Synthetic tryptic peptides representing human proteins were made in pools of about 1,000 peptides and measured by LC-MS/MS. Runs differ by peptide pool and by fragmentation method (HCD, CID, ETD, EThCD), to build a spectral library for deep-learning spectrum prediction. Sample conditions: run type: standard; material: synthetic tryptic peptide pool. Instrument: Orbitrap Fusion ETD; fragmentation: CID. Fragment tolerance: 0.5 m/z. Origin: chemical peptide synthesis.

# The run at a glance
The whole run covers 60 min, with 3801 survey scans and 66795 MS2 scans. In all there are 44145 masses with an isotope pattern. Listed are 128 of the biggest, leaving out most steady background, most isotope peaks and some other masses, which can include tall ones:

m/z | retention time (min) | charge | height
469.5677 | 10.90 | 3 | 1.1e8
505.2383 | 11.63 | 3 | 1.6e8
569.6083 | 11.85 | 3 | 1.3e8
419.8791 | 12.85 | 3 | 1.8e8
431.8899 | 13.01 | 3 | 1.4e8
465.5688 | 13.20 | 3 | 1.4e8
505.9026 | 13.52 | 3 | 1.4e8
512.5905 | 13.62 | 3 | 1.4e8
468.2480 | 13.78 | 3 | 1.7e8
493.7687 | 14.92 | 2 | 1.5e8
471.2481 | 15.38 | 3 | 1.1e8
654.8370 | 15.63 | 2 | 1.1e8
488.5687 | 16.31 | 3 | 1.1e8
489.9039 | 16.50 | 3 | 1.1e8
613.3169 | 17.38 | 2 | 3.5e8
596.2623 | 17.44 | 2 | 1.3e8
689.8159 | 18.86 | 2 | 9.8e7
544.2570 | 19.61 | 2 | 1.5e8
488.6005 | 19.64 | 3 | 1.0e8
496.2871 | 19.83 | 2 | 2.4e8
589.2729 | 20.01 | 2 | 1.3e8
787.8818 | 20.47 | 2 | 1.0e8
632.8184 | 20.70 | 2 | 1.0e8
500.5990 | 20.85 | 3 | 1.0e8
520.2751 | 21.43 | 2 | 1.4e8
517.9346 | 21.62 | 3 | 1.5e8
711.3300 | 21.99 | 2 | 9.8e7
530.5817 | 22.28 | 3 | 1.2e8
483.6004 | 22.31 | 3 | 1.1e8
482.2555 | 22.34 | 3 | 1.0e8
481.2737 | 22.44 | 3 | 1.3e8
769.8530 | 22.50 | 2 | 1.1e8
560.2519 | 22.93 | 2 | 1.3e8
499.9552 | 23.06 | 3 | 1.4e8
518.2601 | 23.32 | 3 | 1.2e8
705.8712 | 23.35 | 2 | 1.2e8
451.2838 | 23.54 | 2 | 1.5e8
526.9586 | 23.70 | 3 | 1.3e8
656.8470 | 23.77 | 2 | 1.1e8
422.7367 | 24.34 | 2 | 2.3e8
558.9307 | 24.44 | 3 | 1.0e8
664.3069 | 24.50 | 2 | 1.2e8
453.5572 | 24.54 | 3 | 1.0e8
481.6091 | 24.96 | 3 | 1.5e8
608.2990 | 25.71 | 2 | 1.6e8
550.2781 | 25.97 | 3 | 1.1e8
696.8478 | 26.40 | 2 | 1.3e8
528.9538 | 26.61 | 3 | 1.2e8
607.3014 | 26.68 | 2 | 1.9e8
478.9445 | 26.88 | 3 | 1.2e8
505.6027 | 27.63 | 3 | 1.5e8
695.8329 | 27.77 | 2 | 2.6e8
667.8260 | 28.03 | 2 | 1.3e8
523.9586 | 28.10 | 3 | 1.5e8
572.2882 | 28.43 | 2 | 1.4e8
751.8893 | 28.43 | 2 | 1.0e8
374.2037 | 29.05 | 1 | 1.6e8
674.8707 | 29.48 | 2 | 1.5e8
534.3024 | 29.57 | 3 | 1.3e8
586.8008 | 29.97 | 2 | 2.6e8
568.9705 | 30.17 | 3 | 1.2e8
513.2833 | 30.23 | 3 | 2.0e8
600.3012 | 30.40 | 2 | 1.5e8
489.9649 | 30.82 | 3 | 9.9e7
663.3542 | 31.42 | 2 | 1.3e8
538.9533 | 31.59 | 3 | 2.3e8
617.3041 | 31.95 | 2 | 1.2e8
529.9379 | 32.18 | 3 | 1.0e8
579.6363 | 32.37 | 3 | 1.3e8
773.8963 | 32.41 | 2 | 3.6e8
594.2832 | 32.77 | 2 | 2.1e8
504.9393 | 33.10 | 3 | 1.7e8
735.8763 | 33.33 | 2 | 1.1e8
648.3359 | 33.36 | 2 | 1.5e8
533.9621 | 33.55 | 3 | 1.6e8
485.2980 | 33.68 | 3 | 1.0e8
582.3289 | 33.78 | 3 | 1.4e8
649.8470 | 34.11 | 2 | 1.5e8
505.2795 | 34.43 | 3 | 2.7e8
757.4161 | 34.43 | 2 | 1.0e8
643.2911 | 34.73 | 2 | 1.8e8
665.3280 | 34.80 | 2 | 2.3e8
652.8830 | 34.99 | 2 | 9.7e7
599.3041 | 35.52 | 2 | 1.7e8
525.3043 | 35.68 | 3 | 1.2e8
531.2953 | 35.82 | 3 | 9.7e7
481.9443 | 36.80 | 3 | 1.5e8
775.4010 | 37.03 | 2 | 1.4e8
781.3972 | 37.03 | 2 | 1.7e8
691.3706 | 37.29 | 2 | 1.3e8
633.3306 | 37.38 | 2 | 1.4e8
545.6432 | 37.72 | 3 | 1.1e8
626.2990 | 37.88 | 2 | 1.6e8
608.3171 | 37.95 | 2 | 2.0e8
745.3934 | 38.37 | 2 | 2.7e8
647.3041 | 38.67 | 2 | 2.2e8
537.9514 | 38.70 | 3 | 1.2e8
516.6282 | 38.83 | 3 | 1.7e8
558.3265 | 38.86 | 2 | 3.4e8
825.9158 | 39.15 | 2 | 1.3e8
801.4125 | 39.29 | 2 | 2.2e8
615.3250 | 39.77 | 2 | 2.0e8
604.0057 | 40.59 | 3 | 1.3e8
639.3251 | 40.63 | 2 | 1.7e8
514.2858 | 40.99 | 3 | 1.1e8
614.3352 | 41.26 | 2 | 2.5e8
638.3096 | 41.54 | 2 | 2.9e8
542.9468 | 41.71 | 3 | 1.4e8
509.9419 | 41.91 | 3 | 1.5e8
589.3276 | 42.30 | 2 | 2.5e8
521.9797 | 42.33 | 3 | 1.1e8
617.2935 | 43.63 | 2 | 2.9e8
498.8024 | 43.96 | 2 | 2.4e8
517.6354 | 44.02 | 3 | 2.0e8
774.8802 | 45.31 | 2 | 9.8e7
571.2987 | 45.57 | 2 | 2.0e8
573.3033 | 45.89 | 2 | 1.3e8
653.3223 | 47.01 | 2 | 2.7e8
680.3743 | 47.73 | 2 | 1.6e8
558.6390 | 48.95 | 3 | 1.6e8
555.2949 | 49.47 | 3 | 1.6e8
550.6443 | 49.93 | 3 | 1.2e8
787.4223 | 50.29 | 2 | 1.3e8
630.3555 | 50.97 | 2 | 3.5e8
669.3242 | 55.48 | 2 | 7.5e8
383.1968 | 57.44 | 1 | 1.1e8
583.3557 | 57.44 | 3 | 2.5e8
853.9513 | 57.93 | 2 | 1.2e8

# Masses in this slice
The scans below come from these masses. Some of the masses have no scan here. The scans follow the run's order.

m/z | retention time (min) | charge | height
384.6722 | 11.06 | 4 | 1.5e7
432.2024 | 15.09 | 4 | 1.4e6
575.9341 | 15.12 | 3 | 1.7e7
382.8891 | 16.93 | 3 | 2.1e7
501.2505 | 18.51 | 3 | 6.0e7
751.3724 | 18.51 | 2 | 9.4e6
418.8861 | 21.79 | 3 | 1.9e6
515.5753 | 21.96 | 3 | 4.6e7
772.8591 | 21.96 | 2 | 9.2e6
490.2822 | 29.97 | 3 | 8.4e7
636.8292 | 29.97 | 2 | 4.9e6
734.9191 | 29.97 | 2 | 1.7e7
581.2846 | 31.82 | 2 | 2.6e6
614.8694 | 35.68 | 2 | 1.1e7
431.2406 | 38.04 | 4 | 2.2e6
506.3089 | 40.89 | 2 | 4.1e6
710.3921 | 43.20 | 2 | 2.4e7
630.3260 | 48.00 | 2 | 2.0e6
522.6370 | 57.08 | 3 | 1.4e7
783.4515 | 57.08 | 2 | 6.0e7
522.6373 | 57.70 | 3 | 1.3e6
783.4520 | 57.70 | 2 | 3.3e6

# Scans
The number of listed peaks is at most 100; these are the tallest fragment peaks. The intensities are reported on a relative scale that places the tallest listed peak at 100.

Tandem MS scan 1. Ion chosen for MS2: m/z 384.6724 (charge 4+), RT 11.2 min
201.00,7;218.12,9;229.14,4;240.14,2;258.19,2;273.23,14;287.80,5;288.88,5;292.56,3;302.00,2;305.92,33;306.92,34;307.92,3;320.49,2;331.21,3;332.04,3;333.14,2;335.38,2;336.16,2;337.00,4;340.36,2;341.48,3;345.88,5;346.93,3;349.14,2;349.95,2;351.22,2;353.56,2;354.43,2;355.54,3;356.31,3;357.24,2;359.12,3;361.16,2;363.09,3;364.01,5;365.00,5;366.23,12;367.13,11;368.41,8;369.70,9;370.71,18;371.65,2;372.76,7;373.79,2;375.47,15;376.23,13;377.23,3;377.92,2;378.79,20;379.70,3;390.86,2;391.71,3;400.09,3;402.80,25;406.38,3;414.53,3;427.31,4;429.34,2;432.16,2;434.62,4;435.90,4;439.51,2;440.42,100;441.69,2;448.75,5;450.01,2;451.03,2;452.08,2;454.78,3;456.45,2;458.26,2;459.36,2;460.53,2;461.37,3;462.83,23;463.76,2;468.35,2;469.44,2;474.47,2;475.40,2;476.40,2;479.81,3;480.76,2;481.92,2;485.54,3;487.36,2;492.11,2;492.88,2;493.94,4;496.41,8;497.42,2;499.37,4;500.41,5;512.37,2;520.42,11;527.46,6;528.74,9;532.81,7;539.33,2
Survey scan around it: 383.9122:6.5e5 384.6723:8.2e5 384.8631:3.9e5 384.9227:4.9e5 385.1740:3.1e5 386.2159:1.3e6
Explained peaks: nothing assigned
Top candidate: no reliable match

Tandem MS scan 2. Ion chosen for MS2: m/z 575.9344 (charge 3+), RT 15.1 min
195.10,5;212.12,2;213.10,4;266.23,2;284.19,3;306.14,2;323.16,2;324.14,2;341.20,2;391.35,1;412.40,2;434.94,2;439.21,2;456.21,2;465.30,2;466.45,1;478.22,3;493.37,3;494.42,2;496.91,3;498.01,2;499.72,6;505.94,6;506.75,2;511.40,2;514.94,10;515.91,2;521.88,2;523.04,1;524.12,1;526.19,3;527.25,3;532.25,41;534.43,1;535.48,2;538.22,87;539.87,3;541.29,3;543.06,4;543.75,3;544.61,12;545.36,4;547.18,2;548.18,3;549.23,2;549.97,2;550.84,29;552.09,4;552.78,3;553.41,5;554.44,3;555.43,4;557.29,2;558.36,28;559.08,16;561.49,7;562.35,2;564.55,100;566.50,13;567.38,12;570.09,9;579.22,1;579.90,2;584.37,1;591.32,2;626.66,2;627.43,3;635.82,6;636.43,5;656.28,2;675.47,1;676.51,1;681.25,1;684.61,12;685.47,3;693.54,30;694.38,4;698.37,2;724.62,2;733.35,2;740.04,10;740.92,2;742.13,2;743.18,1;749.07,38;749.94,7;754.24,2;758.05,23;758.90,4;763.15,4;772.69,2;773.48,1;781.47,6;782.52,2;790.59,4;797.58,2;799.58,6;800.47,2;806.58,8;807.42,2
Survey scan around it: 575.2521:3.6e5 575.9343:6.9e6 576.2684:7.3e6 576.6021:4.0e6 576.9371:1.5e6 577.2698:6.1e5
Explained peaks: 284.19 y2, 514.94 y8²⁺, 693.54 y11²⁺, 758.05 y12²⁺, 538.22 y13³⁺, 212.12 b2, 341.20 b3, 456.21 b4, 684.61 y11-H2O²⁺, 749.07 y12-H2O²⁺, 570.09 precursor-H2O³⁺
Top candidate: NPEDLEC(+57.02)NENVKHK (confidence 99%)

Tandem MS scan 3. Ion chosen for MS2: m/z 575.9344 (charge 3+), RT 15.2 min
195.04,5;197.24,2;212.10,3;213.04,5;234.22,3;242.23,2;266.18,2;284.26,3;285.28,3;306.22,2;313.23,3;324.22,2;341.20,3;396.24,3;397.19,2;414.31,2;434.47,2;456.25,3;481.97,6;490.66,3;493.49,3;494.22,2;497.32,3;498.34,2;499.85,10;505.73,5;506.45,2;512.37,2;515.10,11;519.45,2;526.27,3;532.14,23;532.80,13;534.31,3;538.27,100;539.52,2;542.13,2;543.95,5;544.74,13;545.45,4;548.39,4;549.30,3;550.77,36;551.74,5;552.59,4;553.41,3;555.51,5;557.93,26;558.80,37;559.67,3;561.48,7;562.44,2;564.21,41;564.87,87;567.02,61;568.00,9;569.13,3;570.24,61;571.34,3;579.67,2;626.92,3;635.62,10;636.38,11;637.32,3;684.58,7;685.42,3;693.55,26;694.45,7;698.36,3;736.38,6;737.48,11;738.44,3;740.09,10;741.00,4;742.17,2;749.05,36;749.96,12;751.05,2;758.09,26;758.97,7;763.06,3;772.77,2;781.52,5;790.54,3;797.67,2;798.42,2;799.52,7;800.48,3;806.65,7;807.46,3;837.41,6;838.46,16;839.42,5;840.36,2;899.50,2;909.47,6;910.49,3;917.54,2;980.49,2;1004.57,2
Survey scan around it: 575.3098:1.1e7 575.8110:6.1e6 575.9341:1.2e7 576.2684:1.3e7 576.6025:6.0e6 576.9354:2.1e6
Same precursor as scan 2 and at about the same time. Shared peaks include that scan's b2, b3, b4, y2, y8²⁺, y11²⁺, y12²⁺ and y13³⁺.
Explained peaks: 284.26 y2, 515.10 y8²⁺, 635.62 y10²⁺, 693.55 y11²⁺, 758.09 y12²⁺, 538.27 y13³⁺, 212.10 b2, 341.20 b3, 456.25 b4, 698.36 b6, 737.48 y6-NH3, 749.05 y12-H2O²⁺, 532.14 y13-H2O³⁺, 570.24 precursor-H2O³⁺, 738.44 y6-NH3 13C
Top candidate: NPEDLEC(+57.02)NENVKHK (confidence 99%)

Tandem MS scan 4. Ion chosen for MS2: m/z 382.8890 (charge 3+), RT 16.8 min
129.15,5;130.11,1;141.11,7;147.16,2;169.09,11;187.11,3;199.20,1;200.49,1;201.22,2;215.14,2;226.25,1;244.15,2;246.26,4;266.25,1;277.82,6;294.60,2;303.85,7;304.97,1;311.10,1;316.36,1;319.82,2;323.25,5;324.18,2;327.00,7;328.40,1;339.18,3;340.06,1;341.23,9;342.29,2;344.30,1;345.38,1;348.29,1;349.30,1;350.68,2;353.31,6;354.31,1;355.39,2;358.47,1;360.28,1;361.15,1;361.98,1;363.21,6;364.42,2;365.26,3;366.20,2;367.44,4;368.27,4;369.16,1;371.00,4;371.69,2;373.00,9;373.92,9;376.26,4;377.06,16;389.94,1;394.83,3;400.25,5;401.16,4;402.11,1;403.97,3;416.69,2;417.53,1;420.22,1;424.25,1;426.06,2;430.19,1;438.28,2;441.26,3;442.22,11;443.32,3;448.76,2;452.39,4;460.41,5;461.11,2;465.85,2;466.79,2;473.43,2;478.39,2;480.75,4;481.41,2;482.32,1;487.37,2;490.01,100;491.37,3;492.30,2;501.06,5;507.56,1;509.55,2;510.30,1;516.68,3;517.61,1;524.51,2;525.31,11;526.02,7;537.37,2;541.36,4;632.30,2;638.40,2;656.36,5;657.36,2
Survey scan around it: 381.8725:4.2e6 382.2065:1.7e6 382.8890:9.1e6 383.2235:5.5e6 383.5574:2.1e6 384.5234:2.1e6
Explained peaks: 341.23 y3, 442.22 y4, 541.36 y5, 656.36 y6, 441.26 y8²⁺, 490.01 y9²⁺, 525.31 y10²⁺, 169.09 b2, 363.21 b4, 491.37 b5, 323.25 y3-H2O, 141.11 a2, 377.06 precursor-H2O³⁺, 443.32 y4 13C, 657.36 y6 13C
Top candidate: PAPPKDVTPPK (confidence 99%)

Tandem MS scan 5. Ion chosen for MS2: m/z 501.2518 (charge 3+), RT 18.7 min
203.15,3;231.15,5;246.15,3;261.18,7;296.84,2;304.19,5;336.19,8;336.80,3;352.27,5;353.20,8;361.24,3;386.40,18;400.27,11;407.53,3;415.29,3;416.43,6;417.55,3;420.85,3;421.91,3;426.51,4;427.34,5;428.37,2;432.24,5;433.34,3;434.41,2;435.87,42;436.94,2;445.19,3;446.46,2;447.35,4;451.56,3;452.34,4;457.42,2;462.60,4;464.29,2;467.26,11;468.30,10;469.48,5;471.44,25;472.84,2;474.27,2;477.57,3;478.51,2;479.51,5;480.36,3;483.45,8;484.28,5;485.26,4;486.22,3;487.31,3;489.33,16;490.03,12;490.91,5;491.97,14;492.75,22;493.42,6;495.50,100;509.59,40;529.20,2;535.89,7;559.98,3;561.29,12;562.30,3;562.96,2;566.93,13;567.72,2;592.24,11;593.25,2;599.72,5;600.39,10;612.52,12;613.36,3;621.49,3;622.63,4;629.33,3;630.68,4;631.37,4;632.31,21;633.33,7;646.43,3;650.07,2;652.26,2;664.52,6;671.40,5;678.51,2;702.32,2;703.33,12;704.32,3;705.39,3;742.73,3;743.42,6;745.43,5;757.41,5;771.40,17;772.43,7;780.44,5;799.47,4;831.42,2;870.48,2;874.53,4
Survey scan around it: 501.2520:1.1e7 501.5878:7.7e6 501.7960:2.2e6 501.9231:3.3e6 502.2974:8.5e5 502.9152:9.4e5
Explained peaks: 304.19 y2, 432.24 y3, 561.29 y4, 632.31 y5, 703.33 y6, 831.42 y7, 529.20 b5, 600.39 b6, 671.40 b7, 799.47 b8, 400.27 b8²⁺, 870.48 b9, 435.87 b9²⁺, 471.44 b10²⁺, 495.50 precursor-H2O³⁺, 562.30 y4 13C, 633.33 y5 13C, 704.32 y6 13C
Top candidate: RSGDLAAQAAEQER (confidence 99%)

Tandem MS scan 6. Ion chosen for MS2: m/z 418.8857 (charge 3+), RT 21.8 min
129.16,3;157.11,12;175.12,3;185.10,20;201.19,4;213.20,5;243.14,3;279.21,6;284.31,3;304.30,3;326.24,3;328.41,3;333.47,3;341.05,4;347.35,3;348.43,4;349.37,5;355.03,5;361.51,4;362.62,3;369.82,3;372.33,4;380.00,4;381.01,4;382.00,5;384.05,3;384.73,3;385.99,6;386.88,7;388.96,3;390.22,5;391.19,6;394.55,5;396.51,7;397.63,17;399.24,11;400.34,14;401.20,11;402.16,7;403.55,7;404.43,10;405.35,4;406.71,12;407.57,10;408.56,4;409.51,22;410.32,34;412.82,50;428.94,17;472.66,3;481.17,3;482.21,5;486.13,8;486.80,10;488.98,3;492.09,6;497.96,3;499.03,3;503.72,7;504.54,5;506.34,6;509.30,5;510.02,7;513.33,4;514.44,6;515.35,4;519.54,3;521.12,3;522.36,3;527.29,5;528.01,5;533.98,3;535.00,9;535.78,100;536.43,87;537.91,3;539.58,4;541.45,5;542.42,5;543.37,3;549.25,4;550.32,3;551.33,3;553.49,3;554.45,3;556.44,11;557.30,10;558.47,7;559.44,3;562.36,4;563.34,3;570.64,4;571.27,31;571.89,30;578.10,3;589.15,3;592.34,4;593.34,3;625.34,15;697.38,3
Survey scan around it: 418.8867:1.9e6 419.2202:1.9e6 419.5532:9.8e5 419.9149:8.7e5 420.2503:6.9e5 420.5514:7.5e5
Explained peaks: nothing assigned
Top candidate: not identified

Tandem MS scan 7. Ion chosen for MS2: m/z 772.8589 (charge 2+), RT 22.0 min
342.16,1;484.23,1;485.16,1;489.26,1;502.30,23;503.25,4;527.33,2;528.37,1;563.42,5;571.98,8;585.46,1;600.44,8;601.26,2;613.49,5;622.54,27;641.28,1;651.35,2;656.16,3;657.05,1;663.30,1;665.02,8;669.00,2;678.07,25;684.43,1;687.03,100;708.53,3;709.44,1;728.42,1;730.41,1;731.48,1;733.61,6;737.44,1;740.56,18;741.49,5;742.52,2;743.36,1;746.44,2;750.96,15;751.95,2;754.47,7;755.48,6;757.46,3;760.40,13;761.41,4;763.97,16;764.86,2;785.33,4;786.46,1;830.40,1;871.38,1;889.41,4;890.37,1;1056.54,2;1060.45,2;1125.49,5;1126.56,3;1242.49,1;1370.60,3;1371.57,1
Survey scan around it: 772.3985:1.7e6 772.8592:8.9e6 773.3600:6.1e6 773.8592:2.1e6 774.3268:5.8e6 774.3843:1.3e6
Explained peaks: 760.40 y7, 889.41 y8, 571.98 y10²⁺, 622.54 y11²⁺, 687.03 y12²⁺, 656.16 b6, 785.33 b7, 1370.60 b13, 1125.49 y10-NH3, 678.07 y12-H2O²⁺, 757.46 a7, 763.97 precursor-H2O²⁺, 657.05 b6 13C, 761.41 y7 13C, 786.46 b7 13C, 890.37 y8 13C, 1126.56 y10-NH3 13C, 1371.57 b13 13C
Top candidate: GDETPREPSSWGAR (confidence 99%)

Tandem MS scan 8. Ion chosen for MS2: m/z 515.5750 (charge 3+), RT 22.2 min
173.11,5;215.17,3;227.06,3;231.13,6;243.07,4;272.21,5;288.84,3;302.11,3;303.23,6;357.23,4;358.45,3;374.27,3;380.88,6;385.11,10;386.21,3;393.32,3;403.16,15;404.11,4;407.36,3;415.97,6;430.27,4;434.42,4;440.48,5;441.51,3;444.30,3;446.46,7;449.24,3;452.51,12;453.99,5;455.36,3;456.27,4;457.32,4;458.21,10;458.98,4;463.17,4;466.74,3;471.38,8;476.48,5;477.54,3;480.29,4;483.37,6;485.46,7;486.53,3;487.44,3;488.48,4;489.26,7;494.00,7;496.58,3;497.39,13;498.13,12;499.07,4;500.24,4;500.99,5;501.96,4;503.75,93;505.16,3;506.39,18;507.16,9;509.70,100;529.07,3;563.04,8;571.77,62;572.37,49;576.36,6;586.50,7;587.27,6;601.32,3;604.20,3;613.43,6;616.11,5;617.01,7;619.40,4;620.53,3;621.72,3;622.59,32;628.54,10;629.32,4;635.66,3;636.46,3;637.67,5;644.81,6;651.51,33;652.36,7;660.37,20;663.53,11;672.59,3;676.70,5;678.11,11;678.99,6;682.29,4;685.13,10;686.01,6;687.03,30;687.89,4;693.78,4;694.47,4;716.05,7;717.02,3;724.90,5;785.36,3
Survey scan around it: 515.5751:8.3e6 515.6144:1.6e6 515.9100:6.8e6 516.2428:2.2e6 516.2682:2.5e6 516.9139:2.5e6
The same neutral mass as scan 7, at another charge and at about the same time. Shared peaks include scan 7's b7, y10²⁺, y11²⁺ and y12²⁺.
Explained peaks: 303.23 y3, 489.26 y4, 576.36 y5, 663.53 y6, 571.77 y10²⁺, 622.59 y11²⁺, 687.03 y12²⁺, 173.11 b2, 302.11 b3, 403.16 b4, 785.36 b7, 563.04 y10-H2O²⁺, 678.11 y12-H2O²⁺, 385.11 b4-H2O, 509.70 precursor-H2O³⁺, 386.21 b4-H2O 13C, 404.11 b4 13C
Top candidate: GDETPREPSSWGAR (confidence 99%)

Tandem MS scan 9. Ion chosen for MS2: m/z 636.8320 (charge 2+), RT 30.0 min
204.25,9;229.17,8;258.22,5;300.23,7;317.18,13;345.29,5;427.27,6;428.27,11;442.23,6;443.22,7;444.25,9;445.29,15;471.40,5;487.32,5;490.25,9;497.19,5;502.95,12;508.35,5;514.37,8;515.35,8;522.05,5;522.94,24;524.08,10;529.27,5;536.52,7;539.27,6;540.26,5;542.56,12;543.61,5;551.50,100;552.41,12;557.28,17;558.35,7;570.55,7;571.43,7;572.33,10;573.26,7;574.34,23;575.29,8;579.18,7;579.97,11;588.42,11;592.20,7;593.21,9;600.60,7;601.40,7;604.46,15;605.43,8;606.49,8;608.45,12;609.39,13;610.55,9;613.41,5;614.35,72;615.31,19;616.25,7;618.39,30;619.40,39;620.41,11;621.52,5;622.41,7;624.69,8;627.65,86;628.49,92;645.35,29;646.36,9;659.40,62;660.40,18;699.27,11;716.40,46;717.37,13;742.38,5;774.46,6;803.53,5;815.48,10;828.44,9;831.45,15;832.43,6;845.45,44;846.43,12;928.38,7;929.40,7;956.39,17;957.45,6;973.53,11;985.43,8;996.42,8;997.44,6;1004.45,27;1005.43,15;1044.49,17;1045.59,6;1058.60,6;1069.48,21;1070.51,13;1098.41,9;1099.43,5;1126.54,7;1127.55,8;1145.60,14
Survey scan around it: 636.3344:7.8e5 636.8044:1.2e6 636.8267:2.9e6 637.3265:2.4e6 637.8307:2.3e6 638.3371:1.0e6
Explained peaks: 204.25 y2, 317.18 y3, 445.29 y4, 574.34 y5, 645.35 y6, 716.40 y7, 845.45 y8, 973.53 y9, 487.32 y9²⁺, 1044.49 y10, 522.94 y10²⁺, 229.17 b2, 428.27 b4, 557.28 b5, 699.27 b7, 956.39 b9, 1069.48 b10, 1126.54 b11, 427.27 y4-H2O, 539.27 b5-H2O, 529.27 a5, 828.44 b8 or y8-NH3, 627.65 precursor-H2O²⁺, 558.35 b5 13C, 575.29 y5 13C, 646.36 y6 13C, 717.37 y7 13C, 846.43 y8 13C, 957.45 b9 13C, 1045.59 y10 13C, 1070.51 b10 13C
Top candidate: IDAQEAAEQLGK (confidence 90%)

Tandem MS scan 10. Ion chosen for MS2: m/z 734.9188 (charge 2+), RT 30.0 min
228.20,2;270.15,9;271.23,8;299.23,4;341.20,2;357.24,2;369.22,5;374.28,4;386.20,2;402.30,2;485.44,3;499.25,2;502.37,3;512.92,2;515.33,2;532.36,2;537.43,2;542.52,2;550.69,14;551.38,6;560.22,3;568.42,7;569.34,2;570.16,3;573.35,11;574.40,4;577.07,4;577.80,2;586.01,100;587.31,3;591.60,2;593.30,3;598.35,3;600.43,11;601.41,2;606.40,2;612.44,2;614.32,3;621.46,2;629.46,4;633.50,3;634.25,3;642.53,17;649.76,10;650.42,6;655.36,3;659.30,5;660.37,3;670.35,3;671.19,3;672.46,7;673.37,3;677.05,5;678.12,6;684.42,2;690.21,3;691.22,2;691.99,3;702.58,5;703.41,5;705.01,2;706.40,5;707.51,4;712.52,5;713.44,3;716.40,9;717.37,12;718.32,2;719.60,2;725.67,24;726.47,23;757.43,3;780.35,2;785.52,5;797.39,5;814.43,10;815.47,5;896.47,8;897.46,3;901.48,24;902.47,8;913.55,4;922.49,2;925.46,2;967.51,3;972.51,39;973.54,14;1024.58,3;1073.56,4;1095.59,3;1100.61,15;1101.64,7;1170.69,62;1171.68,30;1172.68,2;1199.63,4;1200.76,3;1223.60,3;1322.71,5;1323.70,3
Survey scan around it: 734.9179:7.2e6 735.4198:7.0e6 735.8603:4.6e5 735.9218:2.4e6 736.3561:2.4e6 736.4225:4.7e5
Explained peaks: 374.28 y3, 502.37 y4, 573.35 y5, 672.46 y6, 785.52 y7, 913.55 y8, 1073.56 y9, 1170.69 y10, 586.01 y10²⁺, 642.53 y11²⁺, 299.23 b4, 684.42 b7, 797.39 b8, 967.51 b10, 1095.59 b11, 1223.60 b12, 1322.71 b13, 228.20 y2-H2O, 357.24 y3-NH3, 780.35 b8-NH3, 725.67 precursor-H2O²⁺, 574.40 y5 13C, 673.37 y6 13C, 1171.68 y10 13C, 1323.70 b13 13C
Top candidate: GGALPC(+57.02)QLVAQKVK (confidence 99%)

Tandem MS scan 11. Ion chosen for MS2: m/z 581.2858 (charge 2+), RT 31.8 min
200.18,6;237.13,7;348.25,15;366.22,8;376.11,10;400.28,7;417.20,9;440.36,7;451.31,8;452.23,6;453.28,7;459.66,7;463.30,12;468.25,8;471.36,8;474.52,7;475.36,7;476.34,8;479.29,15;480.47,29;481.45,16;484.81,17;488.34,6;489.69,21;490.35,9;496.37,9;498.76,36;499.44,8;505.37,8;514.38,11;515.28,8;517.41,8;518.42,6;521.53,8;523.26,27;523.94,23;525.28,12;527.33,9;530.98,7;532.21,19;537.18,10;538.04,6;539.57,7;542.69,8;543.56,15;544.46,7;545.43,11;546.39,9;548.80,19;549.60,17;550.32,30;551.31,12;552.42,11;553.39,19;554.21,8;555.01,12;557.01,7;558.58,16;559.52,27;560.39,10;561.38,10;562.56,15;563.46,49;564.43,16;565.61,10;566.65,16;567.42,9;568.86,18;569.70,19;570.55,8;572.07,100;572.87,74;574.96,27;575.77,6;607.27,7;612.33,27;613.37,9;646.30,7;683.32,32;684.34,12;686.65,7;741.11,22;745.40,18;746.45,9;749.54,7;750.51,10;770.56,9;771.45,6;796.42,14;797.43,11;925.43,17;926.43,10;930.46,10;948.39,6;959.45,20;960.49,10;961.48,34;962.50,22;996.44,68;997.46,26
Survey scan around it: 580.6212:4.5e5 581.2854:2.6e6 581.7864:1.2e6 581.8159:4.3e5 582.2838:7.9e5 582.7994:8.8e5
Explained peaks: 237.13 y2, 525.28 y4, 612.33 y5, 683.32 y6, 796.42 y7, 959.45 y8, 480.47 y8²⁺, 366.22 b3, 479.29 b4, 550.32 b5, 925.43 b8, 996.44 b9, 498.76 b9²⁺, 451.31 a4, 348.25 b3-H2O or y3-NH3, 572.07 precursor-H2O²⁺, 551.31 b5 13C, 613.37 y5 13C, 684.34 y6 13C, 926.43 b8 13C, 960.49 y8 13C, 997.46 b9 13C
Top candidate: TTYLASC(+57.02)KAF (confidence 99%)

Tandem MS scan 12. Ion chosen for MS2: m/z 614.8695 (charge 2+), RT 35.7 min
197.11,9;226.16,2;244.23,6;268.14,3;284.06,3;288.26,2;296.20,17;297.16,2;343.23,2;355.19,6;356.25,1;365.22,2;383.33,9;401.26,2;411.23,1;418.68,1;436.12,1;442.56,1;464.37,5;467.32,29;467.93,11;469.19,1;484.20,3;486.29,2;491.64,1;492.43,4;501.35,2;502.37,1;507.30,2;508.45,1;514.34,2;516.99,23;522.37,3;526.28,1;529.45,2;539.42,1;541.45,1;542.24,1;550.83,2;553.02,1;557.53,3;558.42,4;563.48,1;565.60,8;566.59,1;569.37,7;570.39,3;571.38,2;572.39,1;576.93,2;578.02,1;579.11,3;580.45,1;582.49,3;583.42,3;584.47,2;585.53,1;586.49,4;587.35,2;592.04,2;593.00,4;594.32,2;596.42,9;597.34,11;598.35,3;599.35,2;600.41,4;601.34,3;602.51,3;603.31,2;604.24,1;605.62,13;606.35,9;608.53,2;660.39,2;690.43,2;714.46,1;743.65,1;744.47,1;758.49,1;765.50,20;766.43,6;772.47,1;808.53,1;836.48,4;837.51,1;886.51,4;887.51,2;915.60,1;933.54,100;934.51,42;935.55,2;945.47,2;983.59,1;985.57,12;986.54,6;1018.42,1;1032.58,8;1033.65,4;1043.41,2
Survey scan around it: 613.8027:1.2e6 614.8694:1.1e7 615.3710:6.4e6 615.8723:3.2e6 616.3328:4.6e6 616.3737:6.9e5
Explained peaks: 244.23 y2, 569.37 y5, 765.50 y7, 383.33 y7²⁺, 836.48 y8, 933.54 y9, 467.32 y9²⁺, 1032.58 y10, 516.99 y10²⁺, 565.60 y11²⁺, 197.11 b2, 296.20 b3, 464.37 b5, 660.39 b7, 886.51 b9, 985.57 b10, 268.14 a3, 365.22 a4, 605.62 precursor-H2O²⁺, 570.39 y5 13C, 766.43 y7 13C, 837.51 y8 13C, 887.51 b9 13C, 934.51 y9 13C, 986.54 b10 13C, 1033.65 y10 13C
Top candidate: VPVPAPVPEVPK (confidence 99%)

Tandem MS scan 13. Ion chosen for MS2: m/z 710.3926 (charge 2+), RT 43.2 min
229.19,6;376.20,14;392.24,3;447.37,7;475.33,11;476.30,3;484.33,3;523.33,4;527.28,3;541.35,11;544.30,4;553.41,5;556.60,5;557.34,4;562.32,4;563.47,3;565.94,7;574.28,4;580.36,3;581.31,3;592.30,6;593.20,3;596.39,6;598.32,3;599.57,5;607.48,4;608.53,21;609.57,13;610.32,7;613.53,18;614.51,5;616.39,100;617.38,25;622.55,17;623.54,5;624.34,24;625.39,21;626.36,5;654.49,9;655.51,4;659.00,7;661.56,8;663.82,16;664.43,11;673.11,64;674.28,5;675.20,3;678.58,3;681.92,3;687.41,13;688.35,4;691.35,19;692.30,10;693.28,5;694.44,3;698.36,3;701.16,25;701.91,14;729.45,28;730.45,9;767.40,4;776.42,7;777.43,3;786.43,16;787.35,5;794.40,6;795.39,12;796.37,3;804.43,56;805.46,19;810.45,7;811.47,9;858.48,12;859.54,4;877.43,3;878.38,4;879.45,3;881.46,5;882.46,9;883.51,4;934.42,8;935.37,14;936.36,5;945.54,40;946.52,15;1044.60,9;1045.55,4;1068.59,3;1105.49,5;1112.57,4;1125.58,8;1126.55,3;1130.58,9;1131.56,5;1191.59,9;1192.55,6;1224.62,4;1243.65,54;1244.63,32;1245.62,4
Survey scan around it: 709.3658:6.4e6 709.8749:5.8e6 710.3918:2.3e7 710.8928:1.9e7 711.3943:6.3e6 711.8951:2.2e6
Explained peaks: 616.39 y6, 729.45 y7, 858.48 y8, 945.54 y9, 1044.60 y10, 1191.59 y11, 596.39 y11²⁺, 229.19 b2, 376.20 b3, 475.33 b4, 562.32 b5, 691.35 b6, 804.43 b7, 1130.58 b10, 1243.65 b11, 622.55 b11²⁺, 673.11 b12²⁺, 598.32 y6-H2O, 544.30 b5-H2O, 786.43 b7-H2O, 1112.57 b10-H2O, 776.42 a7, 476.30 b4 13C, 617.38 y6 13C, 692.30 b6 13C, 730.45 y7 13C, 787.35 b7-H2O 13C, 805.46 b7 13C, 859.54 y8 13C, 946.52 y9 13C, 1045.55 y10 13C, 1131.56 b10 13C, 1192.55 y11 13C, 1244.63 b11 13C
Top candidate: VEFVSELPKTITG (confidence 99%)

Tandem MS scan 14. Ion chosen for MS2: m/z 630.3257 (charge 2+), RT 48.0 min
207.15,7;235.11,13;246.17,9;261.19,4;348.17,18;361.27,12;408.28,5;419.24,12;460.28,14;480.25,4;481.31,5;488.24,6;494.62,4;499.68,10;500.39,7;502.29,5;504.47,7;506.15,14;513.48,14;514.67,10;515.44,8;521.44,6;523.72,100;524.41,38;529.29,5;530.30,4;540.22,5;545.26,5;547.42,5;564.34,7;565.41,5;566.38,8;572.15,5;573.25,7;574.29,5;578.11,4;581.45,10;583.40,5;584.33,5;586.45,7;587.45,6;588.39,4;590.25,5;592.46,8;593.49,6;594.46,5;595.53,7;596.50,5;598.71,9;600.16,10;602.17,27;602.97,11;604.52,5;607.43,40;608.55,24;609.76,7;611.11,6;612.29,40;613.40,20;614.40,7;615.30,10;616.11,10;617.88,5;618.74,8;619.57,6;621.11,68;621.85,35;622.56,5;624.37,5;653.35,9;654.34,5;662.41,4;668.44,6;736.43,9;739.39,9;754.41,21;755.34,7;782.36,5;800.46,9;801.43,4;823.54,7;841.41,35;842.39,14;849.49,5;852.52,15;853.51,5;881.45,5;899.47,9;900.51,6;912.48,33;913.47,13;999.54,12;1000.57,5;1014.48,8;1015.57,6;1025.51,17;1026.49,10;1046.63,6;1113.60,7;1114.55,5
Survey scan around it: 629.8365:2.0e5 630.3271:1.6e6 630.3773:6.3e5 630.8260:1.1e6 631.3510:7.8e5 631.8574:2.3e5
Explained peaks: 246.17 y2, 361.27 y3, 460.28 y4, 607.43 y5, 754.41 y6, 841.41 y7, 912.48 y8, 1025.51 y9, 513.48 y9²⁺, 235.11 b2, 348.17 b3, 419.24 b4, 506.15 b5, 653.35 b6, 800.46 b7, 899.47 b8, 1014.48 b9, 736.43 y6-H2O, 488.24 b5-H2O, 782.36 b7-H2O, 881.45 b8-H2O, 207.15 a2, 621.11 precursor-H2O²⁺, 654.34 b6 13C, 755.34 y6 13C, 801.43 b7 13C, 842.39 y7 13C, 900.51 b8 13C, 913.47 y8 13C, 1015.57 b9 13C, 1026.49 y9 13C
Top candidate: AYLASFFVDAR (confidence 99%)

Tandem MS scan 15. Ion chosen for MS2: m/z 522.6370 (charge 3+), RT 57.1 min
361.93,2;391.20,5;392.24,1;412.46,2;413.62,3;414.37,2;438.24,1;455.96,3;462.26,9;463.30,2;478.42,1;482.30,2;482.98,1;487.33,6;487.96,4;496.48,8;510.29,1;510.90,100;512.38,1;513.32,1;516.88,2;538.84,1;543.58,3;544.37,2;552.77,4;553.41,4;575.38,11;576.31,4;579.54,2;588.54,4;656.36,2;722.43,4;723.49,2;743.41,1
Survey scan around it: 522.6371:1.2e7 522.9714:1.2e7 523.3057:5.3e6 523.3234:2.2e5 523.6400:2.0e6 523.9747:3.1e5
Explained peaks: 391.20 y3, 462.26 y4, 575.38 y5, 722.43 y6, 455.96 y8²⁺, 656.36 b6, 743.41 b7, 496.48 b9²⁺, 552.77 b10²⁺, 588.54 b11²⁺, 392.24 y3 13C, 463.30 y4 13C, 576.31 y5 13C, 723.49 y6 13C
Top candidate: DKVSILSTFLAPFK (confidence 99%)

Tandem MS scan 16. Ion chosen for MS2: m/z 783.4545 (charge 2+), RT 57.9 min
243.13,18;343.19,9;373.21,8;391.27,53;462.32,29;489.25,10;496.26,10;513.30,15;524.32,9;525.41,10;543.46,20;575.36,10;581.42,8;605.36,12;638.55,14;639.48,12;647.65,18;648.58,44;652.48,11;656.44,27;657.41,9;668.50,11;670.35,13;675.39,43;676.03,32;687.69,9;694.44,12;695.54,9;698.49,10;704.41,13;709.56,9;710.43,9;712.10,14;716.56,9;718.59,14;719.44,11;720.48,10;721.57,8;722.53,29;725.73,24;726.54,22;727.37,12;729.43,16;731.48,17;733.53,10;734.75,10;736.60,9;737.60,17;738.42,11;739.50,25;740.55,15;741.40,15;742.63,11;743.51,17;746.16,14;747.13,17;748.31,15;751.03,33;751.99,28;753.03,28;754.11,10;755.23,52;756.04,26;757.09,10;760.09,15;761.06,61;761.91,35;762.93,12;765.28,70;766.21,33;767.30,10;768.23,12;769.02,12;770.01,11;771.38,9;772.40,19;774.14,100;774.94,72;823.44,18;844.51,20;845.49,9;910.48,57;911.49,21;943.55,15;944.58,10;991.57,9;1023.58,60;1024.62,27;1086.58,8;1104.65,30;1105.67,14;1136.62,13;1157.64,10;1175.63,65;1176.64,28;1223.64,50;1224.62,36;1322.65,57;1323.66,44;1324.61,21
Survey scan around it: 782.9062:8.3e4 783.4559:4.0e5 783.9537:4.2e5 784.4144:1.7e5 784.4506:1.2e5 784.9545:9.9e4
The same neutral mass as scan 15, at another charge. Shared peaks include scan 15's b6, b7, y3, y4, y5 and y6.
Explained peaks: 391.27 y3, 462.32 y4, 575.36 y5, 722.53 y6, 823.44 y7, 910.48 y8, 1023.58 y9, 1136.62 y10, 1223.64 y11, 1322.65 y12, 343.19 b3, 656.44 b6, 743.51 b7, 844.51 b8, 991.57 b9, 1104.65 b10, 1175.63 b11, 373.21 y3-H2O, 704.41 y6-H2O, 1086.58 b10-H2O, 1157.64 b11-H2O, 774.14 precursor-H2O²⁺, 657.41 b6 13C, 845.49 b8 13C, 911.49 y8 13C, 1024.62 y9 13C, 1105.67 b10 13C, 1176.64 b11 13C, 1224.62 y11 13C, 1323.66 y12 13C
Top candidate: DKVSILSTFLAPFK (confidence 99%)

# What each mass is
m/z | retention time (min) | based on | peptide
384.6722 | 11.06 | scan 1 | unknown
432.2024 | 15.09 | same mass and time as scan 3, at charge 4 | NPEDLEC(+57.02)NENVKHK
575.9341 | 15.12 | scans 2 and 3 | NPEDLEC(+57.02)NENVKHK
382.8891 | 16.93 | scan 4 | PAPPKDVTPPK
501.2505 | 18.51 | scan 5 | RSGDLAAQAAEQER
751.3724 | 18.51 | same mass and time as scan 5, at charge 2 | RSGDLAAQAAEQER
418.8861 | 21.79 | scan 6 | unknown
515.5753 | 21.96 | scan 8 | GDETPREPSSWGAR
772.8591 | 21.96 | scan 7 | GDETPREPSSWGAR
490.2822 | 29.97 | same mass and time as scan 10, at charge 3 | GGALPC(+57.02)QLVAQKVK
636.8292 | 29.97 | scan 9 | IDAQEAAEQLGK
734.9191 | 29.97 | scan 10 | GGALPC(+57.02)QLVAQKVK
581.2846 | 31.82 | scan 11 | TTYLASC(+57.02)KAF
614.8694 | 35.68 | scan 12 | VPVPAPVPEVPK
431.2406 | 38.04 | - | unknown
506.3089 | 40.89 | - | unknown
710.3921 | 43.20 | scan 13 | VEFVSELPKTITG
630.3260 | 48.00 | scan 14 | AYLASFFVDAR
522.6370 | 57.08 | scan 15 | DKVSILSTFLAPFK
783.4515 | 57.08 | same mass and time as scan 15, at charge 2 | DKVSILSTFLAPFK
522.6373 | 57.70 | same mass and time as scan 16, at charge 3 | DKVSILSTFLAPFK
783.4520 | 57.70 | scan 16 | DKVSILSTFLAPFK